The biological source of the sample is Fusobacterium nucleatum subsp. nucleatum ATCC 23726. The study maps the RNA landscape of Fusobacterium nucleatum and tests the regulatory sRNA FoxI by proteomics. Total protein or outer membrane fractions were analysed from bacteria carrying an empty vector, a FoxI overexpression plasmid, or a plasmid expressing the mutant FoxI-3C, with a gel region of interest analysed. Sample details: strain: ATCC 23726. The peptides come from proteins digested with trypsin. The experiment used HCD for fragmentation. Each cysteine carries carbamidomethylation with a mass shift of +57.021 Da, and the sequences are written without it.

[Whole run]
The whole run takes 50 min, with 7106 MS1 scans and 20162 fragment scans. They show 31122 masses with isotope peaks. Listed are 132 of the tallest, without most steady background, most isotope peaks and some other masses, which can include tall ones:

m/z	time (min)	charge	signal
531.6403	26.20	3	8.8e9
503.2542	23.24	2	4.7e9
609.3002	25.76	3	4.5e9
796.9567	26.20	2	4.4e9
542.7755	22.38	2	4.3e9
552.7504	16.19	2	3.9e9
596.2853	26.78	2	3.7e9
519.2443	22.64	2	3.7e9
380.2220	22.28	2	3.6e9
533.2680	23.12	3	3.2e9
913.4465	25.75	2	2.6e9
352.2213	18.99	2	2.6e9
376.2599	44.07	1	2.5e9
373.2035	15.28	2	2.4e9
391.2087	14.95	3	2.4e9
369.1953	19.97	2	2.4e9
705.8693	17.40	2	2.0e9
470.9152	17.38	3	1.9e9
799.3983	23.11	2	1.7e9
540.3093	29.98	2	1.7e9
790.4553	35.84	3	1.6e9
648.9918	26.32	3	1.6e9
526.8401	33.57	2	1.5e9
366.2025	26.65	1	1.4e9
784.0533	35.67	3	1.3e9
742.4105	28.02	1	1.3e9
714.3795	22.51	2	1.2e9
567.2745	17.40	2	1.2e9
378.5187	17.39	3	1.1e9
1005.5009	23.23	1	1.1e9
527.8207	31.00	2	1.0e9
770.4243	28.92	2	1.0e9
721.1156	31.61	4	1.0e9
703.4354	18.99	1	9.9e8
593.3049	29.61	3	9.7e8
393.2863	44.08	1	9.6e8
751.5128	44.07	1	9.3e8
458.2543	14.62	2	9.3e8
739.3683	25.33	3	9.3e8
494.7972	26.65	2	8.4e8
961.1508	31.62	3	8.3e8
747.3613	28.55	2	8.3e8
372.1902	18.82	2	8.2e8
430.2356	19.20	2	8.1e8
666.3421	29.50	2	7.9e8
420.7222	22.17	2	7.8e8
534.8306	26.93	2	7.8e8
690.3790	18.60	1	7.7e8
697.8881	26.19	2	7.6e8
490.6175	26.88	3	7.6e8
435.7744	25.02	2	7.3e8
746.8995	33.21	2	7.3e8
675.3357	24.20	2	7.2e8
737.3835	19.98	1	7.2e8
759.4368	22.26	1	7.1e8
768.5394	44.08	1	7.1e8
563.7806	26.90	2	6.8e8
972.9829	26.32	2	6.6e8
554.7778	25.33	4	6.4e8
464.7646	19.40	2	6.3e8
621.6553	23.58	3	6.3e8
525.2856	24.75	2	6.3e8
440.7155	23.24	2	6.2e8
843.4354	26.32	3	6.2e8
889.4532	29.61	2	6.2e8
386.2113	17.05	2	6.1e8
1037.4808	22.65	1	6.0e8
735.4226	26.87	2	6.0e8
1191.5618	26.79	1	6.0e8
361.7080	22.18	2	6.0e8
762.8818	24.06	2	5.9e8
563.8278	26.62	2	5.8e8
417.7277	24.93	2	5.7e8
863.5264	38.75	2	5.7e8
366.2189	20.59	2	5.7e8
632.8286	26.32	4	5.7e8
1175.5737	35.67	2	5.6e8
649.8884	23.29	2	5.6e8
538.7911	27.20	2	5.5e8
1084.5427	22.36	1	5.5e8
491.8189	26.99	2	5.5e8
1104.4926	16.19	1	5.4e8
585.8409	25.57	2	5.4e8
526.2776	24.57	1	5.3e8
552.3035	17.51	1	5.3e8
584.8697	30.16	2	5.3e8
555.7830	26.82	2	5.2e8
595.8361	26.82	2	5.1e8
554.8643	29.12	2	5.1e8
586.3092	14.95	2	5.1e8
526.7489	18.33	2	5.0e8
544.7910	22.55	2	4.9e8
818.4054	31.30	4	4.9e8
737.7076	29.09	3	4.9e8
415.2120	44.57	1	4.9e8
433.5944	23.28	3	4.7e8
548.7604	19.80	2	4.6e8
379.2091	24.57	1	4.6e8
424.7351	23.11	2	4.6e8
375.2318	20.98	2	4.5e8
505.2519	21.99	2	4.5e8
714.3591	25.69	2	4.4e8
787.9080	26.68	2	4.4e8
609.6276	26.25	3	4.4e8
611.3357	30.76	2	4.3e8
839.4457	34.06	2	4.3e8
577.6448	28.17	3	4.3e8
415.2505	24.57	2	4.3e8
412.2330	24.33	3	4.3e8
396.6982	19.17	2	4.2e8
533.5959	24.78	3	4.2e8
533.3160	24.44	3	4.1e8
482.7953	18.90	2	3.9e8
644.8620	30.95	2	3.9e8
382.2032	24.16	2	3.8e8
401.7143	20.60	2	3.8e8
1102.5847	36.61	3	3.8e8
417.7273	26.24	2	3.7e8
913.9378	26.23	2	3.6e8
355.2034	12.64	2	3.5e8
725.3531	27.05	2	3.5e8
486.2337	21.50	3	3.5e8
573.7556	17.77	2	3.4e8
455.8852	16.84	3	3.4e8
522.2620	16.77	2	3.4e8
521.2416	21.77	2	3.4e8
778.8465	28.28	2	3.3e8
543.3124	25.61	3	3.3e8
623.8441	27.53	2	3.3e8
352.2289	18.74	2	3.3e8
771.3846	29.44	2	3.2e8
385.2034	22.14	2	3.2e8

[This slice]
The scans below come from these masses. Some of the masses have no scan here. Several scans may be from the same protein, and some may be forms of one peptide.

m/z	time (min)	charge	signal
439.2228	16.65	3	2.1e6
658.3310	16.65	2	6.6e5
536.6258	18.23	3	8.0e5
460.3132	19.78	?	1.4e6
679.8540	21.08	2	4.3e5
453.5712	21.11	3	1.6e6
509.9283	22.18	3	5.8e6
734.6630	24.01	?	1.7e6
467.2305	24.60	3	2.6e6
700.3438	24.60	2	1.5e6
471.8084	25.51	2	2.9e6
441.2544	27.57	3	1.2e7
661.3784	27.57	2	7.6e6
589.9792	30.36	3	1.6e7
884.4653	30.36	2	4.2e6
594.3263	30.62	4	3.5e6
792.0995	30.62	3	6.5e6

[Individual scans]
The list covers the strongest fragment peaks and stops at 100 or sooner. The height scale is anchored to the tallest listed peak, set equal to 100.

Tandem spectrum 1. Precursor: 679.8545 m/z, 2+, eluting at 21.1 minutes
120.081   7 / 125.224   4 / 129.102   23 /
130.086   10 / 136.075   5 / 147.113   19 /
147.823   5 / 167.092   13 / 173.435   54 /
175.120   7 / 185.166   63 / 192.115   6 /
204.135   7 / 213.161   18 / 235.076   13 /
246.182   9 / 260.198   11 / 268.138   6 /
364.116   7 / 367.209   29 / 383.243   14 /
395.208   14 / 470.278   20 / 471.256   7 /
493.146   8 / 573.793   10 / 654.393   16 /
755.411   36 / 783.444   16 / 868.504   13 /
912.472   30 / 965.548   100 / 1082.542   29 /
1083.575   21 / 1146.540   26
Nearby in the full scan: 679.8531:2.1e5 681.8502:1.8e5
Labelled peaks:
ion	m/z
y_1	147.113
y_2	246.182
y_3	383.243
y_4	470.278
y_6	654.393
y_7	783.444
y_8	912.472
y_10	1146.540
b_2	213.161
y_1-H2O	129.102
y_1-NH3	130.086
a_2	185.166
SM[Oxidation]E internal	364.116
Sequence: IVSM[Oxidation]EEAISHVK
Confidence: 0.99
Runners-up: nothing close
From: 3-oxoacid CoA-transferase, A subunit (ctfA, D5RCS0)

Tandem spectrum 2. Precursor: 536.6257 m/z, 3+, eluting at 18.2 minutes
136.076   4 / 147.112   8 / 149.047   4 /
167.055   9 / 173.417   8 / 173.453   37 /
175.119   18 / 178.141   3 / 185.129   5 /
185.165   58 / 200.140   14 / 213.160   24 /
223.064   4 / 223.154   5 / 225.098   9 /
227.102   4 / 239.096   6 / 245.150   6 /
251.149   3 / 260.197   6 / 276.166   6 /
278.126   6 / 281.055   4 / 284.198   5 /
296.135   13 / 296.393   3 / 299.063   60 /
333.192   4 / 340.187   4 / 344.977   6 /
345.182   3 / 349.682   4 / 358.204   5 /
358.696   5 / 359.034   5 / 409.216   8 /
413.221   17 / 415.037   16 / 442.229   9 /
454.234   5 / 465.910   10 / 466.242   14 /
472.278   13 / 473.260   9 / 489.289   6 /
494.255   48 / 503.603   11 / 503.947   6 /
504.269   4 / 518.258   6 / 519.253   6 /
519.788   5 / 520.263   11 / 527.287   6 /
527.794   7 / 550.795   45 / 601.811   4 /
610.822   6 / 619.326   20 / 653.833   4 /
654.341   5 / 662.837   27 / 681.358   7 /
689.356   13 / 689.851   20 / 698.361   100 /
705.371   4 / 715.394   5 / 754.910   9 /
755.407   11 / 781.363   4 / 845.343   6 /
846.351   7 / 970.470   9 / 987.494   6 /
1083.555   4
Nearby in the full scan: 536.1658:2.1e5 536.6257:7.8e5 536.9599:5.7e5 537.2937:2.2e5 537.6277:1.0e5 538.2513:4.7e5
Labelled peaks:
ion	m/z
y_1	175.119
y_4	489.289
y_4++	245.150
y_6	715.394
y_9	987.494
y_9++	494.255
y_10++	550.795
y_11++	619.326
y_12++	662.837
y_12+++	442.229
y_13++	698.361
y_13+++	465.910
y_14++	754.910
y_14+++	503.603
b_2	213.160
b_3	284.198
b_12++	610.822
y_6-NH3++	349.682
y_9-NH3	970.470
y_10-NH3	1083.555
y_12-H2O++	653.833
y_13-H2O++	689.356
y_13-NH3++	689.851
b_12-H2O++	601.811
a_2	185.165
IA internal	185.129
HI-CO internal	223.154
SH internal	225.098
PE internal	227.102
HI internal	251.149
ASH-H2O internal	278.126
ASH internal	296.135
y_13+++ 13C	466.242
y_14++ 13C	755.407
Sequence: VIASHIGTNPETGRR
Confidence: 0.99
Runners-up: nothing close
From: 3-oxoacid CoA-transferase, A subunit (ctfA, D5RCS0)

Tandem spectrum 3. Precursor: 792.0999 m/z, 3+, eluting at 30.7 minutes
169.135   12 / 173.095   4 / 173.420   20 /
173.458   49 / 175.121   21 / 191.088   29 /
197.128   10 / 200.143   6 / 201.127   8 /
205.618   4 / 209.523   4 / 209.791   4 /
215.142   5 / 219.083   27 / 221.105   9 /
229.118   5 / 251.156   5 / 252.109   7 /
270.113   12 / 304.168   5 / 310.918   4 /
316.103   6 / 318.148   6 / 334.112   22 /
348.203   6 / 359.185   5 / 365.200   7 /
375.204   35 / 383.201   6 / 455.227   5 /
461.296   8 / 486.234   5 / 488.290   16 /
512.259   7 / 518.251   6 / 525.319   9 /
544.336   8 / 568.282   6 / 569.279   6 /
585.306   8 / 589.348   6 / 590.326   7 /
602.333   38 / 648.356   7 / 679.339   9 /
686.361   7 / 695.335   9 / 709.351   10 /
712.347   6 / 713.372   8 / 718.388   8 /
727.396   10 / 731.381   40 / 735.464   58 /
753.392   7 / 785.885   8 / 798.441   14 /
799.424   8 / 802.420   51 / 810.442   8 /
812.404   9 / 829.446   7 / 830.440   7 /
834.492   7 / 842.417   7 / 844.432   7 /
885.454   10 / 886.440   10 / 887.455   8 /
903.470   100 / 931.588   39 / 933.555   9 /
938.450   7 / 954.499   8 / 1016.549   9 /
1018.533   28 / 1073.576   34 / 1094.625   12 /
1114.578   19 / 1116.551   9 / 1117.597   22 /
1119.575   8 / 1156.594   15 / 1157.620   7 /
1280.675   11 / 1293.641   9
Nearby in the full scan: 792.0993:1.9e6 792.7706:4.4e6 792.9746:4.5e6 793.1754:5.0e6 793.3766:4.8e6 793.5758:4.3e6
Labelled peaks:
ion	m/z
y_4	525.319
y_6	735.464
y_8	931.588
y_9	1094.625
b_7	727.396
b_8	798.441
b_10	1018.533
b_11	1117.597
b_12	1280.675
b_20++	1114.578
b_13-H2O++	713.372
Sequence: KLDEAGIAYGVYYPVPLHLQK
Confidence: 0.90
Runners-up: nothing close
From: DegT/DnrJ/EryC1/StrS aminotransferase family protein (degT, D5RFH1)

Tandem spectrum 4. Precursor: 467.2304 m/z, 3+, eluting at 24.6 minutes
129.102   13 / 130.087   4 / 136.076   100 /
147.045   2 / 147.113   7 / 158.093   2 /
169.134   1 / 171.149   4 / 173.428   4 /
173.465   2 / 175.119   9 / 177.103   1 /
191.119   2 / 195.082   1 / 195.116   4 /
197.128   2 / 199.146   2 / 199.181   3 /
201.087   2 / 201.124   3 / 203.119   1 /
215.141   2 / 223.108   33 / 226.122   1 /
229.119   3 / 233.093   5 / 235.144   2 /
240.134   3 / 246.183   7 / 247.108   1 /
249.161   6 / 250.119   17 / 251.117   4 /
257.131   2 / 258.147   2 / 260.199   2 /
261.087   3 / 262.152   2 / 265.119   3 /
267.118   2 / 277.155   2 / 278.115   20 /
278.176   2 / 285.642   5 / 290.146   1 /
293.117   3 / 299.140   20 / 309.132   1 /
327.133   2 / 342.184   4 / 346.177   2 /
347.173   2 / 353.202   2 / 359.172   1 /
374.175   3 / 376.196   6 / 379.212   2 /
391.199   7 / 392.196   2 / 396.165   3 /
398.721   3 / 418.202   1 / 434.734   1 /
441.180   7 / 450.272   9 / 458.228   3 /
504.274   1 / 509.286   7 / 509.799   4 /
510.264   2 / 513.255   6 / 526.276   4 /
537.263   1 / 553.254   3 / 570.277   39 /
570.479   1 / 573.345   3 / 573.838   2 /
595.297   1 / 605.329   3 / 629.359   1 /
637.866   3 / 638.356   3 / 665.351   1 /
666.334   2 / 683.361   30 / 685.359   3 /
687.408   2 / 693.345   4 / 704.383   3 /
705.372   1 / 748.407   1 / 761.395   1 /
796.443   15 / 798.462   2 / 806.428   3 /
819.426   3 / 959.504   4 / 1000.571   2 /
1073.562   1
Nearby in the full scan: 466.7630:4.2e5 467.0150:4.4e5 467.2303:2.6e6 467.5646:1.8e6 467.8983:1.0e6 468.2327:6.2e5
Labelled peaks:
ion	m/z
y_1	175.119
y_2	262.152
y_3	376.196
y_4	513.255
y_4++	257.131
y_5	570.277
y_5++	285.642
y_6	683.361
y_6++	342.184
y_7	796.443
y_7++	398.721
y_8	959.504
y_9	1073.562
b_2	327.133
b_3	441.180
y_1-NH3	158.093
y_3-NH3	359.172
y_5-NH3	553.254
y_6-H2O	665.351
y_6-NH3	666.334
a_2	299.140
YL-CO internal	249.161
YN-CO internal	250.119
YL internal	277.155
YN internal	278.115
GHN internal	309.132
NYL internal	391.199
GHNS internal	396.165
imm(Y)	136.076
Sequence: YYNYLIGHNSR
Confidence: 0.99
Runners-up: nothing close
From: DegT/DnrJ/EryC1/StrS aminotransferase family protein (degT, D5RFH1)

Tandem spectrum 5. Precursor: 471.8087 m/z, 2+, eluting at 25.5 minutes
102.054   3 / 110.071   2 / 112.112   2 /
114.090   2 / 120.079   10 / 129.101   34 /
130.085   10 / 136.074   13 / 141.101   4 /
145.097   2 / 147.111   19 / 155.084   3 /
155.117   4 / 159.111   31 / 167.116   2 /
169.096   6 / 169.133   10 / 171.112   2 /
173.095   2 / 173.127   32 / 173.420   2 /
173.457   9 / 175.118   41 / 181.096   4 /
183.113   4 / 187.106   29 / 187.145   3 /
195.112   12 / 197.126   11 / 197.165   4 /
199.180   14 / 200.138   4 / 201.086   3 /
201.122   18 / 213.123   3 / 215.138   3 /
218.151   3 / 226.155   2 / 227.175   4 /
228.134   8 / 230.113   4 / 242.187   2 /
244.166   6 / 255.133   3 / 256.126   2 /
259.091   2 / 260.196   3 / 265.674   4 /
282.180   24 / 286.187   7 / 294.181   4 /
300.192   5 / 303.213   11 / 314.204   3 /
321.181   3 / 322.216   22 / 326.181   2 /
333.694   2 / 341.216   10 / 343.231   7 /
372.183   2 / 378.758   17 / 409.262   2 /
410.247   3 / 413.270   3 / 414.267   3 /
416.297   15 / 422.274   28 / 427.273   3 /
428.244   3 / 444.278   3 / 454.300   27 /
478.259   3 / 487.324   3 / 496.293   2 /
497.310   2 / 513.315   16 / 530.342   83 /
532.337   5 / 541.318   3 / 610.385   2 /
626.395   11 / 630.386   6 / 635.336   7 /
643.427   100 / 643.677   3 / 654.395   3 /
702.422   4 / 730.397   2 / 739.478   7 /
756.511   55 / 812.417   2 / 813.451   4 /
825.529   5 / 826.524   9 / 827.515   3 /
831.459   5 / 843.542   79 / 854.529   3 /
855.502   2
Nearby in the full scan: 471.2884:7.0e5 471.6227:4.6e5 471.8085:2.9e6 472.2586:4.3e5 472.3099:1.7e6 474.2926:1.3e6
Labelled peaks:
ion	m/z
y_1	175.118
y_2	303.213
y_3	416.297
y_4	530.342
y_4++	265.674
y_5	643.427
y_5++	322.216
y_6	756.511
y_6++	378.758
y_7	843.542
y_7++	422.274
b_2	187.106
b_3	300.192
b_4	413.270
y_2-NH3	286.187
y_4-NH3	513.315
y_5-NH3	626.395
y_6-NH3	739.478
y_7-H2O	825.529
y_7-NH3	826.524
b_2-H2O	169.096
b_3-H2O	282.180
a_2	159.111
SL-CO internal	173.127
SL-H2O internal	183.113
LL-CO internal	199.180
LN-CO internal	200.138
SL internal	201.122
LL internal	227.175
LN internal	228.134
LK internal	242.187
LLN internal	341.216
LLNL internal	454.300
Sequence: VSLLNLKR
Confidence: 0.99
Runners-up: nothing close
From: DegT/DnrJ/EryC1/StrS aminotransferase family protein (degT, D5RFH1)

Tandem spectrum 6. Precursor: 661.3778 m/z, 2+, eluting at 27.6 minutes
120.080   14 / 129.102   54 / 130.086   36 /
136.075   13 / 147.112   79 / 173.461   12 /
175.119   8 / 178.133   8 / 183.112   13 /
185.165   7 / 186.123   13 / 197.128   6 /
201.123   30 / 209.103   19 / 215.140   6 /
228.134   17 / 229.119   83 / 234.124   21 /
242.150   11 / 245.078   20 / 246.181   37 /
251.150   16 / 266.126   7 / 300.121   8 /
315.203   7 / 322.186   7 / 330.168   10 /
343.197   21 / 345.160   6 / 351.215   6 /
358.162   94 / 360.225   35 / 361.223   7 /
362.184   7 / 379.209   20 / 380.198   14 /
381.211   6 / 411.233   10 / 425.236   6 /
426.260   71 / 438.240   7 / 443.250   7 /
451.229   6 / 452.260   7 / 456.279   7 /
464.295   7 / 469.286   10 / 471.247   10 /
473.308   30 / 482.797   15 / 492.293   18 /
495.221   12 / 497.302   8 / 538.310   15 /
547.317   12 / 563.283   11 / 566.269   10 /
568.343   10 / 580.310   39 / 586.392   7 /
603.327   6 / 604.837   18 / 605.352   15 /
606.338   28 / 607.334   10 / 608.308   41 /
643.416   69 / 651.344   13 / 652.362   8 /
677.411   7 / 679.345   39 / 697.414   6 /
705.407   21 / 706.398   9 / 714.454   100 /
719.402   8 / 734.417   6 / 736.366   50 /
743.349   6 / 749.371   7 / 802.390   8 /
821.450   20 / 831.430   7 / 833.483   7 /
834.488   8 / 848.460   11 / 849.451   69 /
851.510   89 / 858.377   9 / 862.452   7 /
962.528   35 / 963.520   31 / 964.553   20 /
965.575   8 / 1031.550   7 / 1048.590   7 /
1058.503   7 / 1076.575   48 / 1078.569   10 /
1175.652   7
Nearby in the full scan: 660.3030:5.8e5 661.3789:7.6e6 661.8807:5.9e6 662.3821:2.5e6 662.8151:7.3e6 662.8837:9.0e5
Labelled peaks:
ion	m/z
y_1	147.112
y_2	246.181
y_3	360.225
y_4	473.308
y_5	586.392
y_6	643.416
y_7	714.454
y_8	851.510
y_8++	426.260
y_9++	482.797
y_10++	547.317
y_11++	604.837
b_2	229.119
b_3	358.162
b_4	471.247
b_5	608.308
b_6	679.345
b_7	736.366
b_8	849.451
b_9	962.528
b_10	1076.575
b_11	1175.652
y_1-H2O	129.102
y_1-NH3	130.086
y_3-NH3	343.197
y_4-NH3	456.279
y_8-NH3	834.488
y_10-H2O++	538.310
b_8-H2O	831.430
a_2	201.123
a_3	330.168
a_4	443.250
a_5	580.310
a_6	651.344
a_8	821.450
HA internal	209.103
LN internal	228.134
AGI internal	242.150
DE internal	245.078
LH internal	251.150
HAG internal	266.126
LHA internal	322.186
LHAG internal	379.209
ELHA internal	451.229
DELH internal	495.221
Sequence: LDELHAGILNVK
Confidence: 0.99
Runners-up: nothing close
From: DegT/DnrJ/EryC1/StrS aminotransferase family protein (degT, D5RFH1)

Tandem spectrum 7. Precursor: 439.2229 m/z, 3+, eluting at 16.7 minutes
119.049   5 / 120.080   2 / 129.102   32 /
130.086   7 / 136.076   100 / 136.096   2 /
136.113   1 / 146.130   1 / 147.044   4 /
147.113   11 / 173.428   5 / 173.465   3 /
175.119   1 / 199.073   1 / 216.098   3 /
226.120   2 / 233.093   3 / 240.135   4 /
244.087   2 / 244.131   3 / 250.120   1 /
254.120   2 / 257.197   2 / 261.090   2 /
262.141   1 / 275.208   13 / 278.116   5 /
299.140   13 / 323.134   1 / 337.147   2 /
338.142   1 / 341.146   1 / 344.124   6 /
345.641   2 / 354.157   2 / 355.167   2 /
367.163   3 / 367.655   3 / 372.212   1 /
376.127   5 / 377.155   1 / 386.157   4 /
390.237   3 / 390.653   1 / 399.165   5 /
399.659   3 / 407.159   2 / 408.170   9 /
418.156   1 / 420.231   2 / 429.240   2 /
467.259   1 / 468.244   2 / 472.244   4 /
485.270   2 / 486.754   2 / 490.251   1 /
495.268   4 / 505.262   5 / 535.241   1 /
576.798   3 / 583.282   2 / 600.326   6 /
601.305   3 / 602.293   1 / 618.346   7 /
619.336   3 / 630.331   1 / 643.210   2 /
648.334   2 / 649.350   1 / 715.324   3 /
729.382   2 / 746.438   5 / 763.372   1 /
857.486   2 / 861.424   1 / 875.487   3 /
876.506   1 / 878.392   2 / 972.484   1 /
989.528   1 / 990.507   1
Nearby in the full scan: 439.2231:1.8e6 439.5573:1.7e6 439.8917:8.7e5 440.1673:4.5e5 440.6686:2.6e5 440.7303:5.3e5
Labelled peaks:
ion	m/z
y_1	147.113
y_2	275.208
y_3	390.237
y_4	505.262
y_5	618.346
y_6	746.438
y_7	875.487
y_8	989.528
y_8++	495.268
y_9++	576.798
y_1-H2O	129.102
y_1-NH3	130.086
y_2-H2O	257.197
y_4-H2O++	244.131
y_7-H2O++	429.240
y_8-NH3++	486.754
b_5-NH3++	341.146
a_2	299.140
YN-CO internal	250.120
YN internal	278.116
YNE internal	407.159
KLDD internal	472.244
NEKL internal	485.270
imm(Y)	136.076
Sequence: YYNEKLDDKK
Confidence: 0.99
Runners-up: nothing close
From: DegT/DnrJ/EryC1/StrS aminotransferase family protein (degT, D5RFH1)

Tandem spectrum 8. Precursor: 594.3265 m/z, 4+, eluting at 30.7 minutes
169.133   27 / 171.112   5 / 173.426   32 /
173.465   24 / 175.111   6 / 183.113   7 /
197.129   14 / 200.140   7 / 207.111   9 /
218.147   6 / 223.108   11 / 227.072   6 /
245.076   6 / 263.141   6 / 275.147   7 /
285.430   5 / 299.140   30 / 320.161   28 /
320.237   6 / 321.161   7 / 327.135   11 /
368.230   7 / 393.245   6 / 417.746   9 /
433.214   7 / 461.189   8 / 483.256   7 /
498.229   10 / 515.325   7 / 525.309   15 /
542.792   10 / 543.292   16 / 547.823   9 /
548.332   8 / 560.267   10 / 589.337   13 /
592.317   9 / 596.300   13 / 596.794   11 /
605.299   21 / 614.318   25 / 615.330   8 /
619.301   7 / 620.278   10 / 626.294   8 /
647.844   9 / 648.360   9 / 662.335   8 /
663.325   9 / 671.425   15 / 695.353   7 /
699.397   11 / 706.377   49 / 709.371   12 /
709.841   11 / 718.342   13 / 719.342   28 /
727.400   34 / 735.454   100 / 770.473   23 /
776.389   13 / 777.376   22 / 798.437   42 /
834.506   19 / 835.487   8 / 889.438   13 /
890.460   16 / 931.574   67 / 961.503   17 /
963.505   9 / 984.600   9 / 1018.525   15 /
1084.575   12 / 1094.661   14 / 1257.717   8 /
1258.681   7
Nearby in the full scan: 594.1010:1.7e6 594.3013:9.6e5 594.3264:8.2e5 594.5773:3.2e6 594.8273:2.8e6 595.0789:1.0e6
The same neutral mass as scan 3, in a different charge state and at about the same time. Shared peaks include scan 3's b_7, b_8, b_10, y_6 and y_8.
Labelled peaks:
ion	m/z
y_6	735.454
y_6++	368.230
y_8	931.574
y_9++	547.823
b_6	614.318
b_7	727.400
b_8	798.437
b_9	961.503
b_10	1018.525
b_6-H2O	596.300
YGV internal	320.161
Sequence: KLDEAGIAYGVYYPVPLHLQK
Confidence: 0.99
Runners-up: nothing close
From: DegT/DnrJ/EryC1/StrS aminotransferase family protein (degT, D5RFH1)

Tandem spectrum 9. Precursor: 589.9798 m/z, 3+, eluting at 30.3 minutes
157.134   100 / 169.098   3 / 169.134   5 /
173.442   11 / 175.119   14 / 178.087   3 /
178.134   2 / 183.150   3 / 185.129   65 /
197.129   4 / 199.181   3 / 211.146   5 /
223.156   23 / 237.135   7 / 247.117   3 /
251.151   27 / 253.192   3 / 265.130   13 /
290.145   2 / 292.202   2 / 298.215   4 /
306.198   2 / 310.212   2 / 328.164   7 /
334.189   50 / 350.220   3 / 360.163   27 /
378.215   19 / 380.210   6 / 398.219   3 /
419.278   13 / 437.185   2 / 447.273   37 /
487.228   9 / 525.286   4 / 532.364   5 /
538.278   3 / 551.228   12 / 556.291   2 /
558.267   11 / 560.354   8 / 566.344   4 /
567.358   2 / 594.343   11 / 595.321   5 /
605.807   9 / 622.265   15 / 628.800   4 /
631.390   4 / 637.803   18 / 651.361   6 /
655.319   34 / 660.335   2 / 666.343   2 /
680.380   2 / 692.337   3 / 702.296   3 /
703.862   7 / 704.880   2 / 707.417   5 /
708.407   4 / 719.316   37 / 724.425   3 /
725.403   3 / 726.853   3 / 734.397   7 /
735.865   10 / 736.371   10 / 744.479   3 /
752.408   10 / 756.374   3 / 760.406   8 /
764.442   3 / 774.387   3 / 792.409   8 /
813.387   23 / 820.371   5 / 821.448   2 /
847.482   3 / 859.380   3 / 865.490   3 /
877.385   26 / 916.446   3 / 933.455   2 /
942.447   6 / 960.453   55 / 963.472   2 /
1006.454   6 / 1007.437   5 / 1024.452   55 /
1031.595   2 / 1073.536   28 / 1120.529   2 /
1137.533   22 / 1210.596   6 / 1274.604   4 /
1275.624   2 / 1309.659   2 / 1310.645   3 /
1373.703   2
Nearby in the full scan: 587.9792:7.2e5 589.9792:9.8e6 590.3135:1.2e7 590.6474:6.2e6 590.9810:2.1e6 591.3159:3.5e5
Labelled peaks:
ion	m/z
y_1	175.119
y_2	290.145
y_3	437.185
y_4	551.228
y_5	622.265
y_6	719.316
y_6++	360.163
y_7	820.371
y_8	877.385
y_9	1024.452
y_10	1137.533
y_11	1274.604
y_11++	637.803
y_13++	735.865
y_14++	792.409
b_2	185.129
b_3	298.215
b_6	631.390
b_7	744.479
y_4-CH4SO	487.228
y_5-CH4SO	558.267
y_6-CH4SO	655.319
y_6-NH3	702.296
y_6-CH4SO++	328.164
y_8-CH4SO	813.387
y_8-H2O	859.380
y_9-CH4SO	960.453
y_9-H2O	1006.454
y_9-NH3	1007.437
y_10-CH4SO	1073.536
y_10-NH3	1120.529
y_11-CH4SO	1210.596
y_11-CH4SO++	605.807
y_11-H2O++	628.800
y_13-CH4SO++	703.862
y_13-H2O++	726.853
y_14-CH4SO++	760.406
b_10-H2O	1031.595
a_2	157.134
PA internal	169.098
PV-CO internal	169.134
IP-CO internal	183.150
PV internal	197.129
IP internal	211.146
HI-CO internal	223.156
VH internal	237.135
HI internal	251.151
IPV internal	310.212
PVH internal	334.189
VHI internal	350.220
HIF internal	398.219
IPVH internal	447.273
PVHIF internal	594.343
PVHIFG internal	651.361
y_13++ 13C	736.371
Sequence: AIIPVHIFGTPANM[Oxidation]DR
Confidence: 0.99
Runners-up: nothing close
From: DegT/DnrJ/EryC1/StrS aminotransferase family protein (degT, D5RFH1)

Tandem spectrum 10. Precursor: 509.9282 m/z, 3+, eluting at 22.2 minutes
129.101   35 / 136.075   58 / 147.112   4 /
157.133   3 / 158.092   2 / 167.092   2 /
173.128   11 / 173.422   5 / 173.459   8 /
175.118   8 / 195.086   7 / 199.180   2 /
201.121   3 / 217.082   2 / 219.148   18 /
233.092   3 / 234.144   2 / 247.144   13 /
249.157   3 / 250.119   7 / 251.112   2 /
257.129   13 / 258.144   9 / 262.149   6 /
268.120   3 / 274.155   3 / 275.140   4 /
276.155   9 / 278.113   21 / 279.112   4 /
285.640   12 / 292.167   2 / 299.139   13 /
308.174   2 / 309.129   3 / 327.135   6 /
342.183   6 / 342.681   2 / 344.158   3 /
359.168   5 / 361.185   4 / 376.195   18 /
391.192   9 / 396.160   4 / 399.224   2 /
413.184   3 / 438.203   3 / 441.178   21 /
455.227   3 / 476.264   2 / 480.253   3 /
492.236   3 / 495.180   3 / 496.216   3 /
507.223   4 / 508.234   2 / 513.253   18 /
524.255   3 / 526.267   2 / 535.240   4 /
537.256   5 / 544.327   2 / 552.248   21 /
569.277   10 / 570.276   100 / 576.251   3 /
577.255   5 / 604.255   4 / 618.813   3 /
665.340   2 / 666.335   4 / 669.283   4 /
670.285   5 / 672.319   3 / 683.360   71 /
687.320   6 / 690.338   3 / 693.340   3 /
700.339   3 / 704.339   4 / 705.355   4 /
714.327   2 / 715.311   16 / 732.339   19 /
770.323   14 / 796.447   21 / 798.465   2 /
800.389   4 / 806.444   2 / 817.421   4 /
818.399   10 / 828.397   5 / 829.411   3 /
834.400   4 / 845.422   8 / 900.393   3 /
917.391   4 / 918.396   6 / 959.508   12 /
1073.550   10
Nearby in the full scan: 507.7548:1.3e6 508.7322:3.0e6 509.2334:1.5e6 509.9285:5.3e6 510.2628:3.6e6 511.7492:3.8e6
Compared with scan 4, the neutral mass is about 128.09 Da heavier. Recurring here: scan 4's y_4++, y_5, y_5++, y_6, y_6++, y_7, y_8 and y_9. Moved by the same mass: that scan's b_2 to 455.227 (b_3 here), b_3 to 569.277 (b_4 here).
Labelled peaks:
ion	m/z
y_1	175.118
y_2	262.149
y_3	376.195
y_4	513.253
y_4++	257.129
y_5	570.276
y_5++	285.640
y_6	683.360
y_6++	342.183
y_7	796.447
y_8	959.508
y_8++	480.253
y_9	1073.550
y_10++	618.813
y_11++	700.339
b_2	292.167
b_3	455.227
b_4	569.277
b_5	732.339
b_6	845.422
y_1-NH3	158.092
y_3-NH3	359.168
y_4-NH3	496.216
y_6-H2O	665.340
y_6-NH3	666.335
b_2-H2O	274.155
b_2-NH3	275.140
b_3-NH3	438.203
b_4-NH3	552.248
b_5-H2O	714.327
b_5-NH3	715.311
b_6-NH3	828.397
a_5	704.339
a_6	817.421
GH-CO internal	167.092
GH internal	195.086
YN-CO internal	250.119
YN internal	278.113
YY-CO internal	299.139
IGH internal	308.174
GHN internal	309.129
YY internal	327.135
YYN internal	441.178
imm(Y)	136.075
Sequence: KYYNYLIGHNSR
Confidence: 0.99
Runners-up: nothing close
From: DegT/DnrJ/EryC1/StrS aminotransferase family protein (degT, D5RFH1)

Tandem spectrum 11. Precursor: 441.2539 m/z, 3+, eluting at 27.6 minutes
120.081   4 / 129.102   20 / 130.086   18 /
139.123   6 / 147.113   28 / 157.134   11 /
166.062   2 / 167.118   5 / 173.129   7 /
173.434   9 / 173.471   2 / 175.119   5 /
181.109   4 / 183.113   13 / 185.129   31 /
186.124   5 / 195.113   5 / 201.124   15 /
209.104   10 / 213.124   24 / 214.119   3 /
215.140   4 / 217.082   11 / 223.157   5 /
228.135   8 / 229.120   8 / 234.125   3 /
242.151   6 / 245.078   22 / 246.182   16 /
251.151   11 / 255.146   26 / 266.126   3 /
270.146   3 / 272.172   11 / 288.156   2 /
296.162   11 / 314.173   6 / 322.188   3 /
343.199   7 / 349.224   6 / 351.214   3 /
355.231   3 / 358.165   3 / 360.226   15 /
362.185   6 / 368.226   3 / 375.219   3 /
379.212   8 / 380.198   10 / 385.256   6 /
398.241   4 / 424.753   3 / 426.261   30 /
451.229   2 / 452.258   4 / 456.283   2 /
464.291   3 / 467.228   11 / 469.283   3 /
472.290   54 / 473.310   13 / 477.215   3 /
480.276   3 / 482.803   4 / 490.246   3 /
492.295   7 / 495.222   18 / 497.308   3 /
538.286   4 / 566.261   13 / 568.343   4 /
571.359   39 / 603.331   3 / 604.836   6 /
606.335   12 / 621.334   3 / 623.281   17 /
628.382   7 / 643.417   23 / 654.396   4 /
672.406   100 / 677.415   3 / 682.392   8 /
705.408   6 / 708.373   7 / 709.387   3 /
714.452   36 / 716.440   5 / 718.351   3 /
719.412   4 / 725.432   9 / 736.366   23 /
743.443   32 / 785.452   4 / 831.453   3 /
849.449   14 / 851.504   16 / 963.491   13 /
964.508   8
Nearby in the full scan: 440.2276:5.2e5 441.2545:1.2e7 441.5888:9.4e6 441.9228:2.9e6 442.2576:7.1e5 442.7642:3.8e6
The same neutral mass as scan 6, in a different charge state and at about the same time. Shared peaks include that scan's y_2, y_3, y_4, y_6, y_7, y_8++, y_9++ and y_11++.
Labelled peaks:
ion	m/z
y_1	147.113
y_2	246.182
y_3	360.226
y_4	473.310
y_6	643.417
y_7	714.452
y_8++	426.261
y_9++	482.803
y_11++	604.836
b_2	229.120
b_3	358.165
b_7	736.366
b_8	849.449
y_1-H2O	129.102
y_1-NH3	130.086
y_3-NH3	343.199
y_4-NH3	456.283
b_7-H2O	718.351
a_2	201.124
a_7	708.373
AGI internal	242.151
HAG internal	266.126
LHA internal	322.188
LHAG internal	379.212
GILN internal	398.241
ELHA internal	451.229
DELH internal	495.222
Sequence: LDELHAGILNVK
Confidence: 0.99
Runners-up: nothing close
From: DegT/DnrJ/EryC1/StrS aminotransferase family protein (degT, D5RFH1)

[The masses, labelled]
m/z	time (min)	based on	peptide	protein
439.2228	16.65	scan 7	YYNEKLDDKK	degT
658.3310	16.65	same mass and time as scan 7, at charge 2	YYNEKLDDKK	degT
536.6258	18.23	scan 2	VIASHIGTNPETGRR	ctfA
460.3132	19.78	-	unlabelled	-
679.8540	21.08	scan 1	IVSM[Oxidation]EEAISHVK	ctfA
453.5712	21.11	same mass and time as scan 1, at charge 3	IVSM[Oxidation]EEAISHVK	ctfA
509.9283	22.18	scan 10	KYYNYLIGHNSR	degT
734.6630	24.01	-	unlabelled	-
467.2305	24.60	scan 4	YYNYLIGHNSR	degT
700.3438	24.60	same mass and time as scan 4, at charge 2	YYNYLIGHNSR	degT
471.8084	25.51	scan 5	VSLLNLKR	degT
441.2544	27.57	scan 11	LDELHAGILNVK	degT
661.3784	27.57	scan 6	LDELHAGILNVK	degT
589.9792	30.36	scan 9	AIIPVHIFGTPANM[Oxidation]DR	degT
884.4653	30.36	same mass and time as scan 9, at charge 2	AIIPVHIFGTPANM[Oxidation]DR	degT
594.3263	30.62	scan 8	KLDEAGIAYGVYYPVPLHLQK	degT
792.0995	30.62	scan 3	KLDEAGIAYGVYYPVPLHLQK	degT

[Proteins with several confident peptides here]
- Scans 1 and 2: 2 peptides of 3-oxoacid CoA-transferase, A subunit (ctfA, D5RCS0). These scans cover residues 5-16 and 73-87 of its 217 residues.
- Scans 3, 4, 5, 6, 7, 8, 9, 10 and 11: 7 peptides of DegT/DnrJ/EryC1/StrS aminotransferase family protein (degT, D5RFH1). These scans cover residues 10-17, 134-149, 256-279, 296-305 and 335-355 of its 402 residues.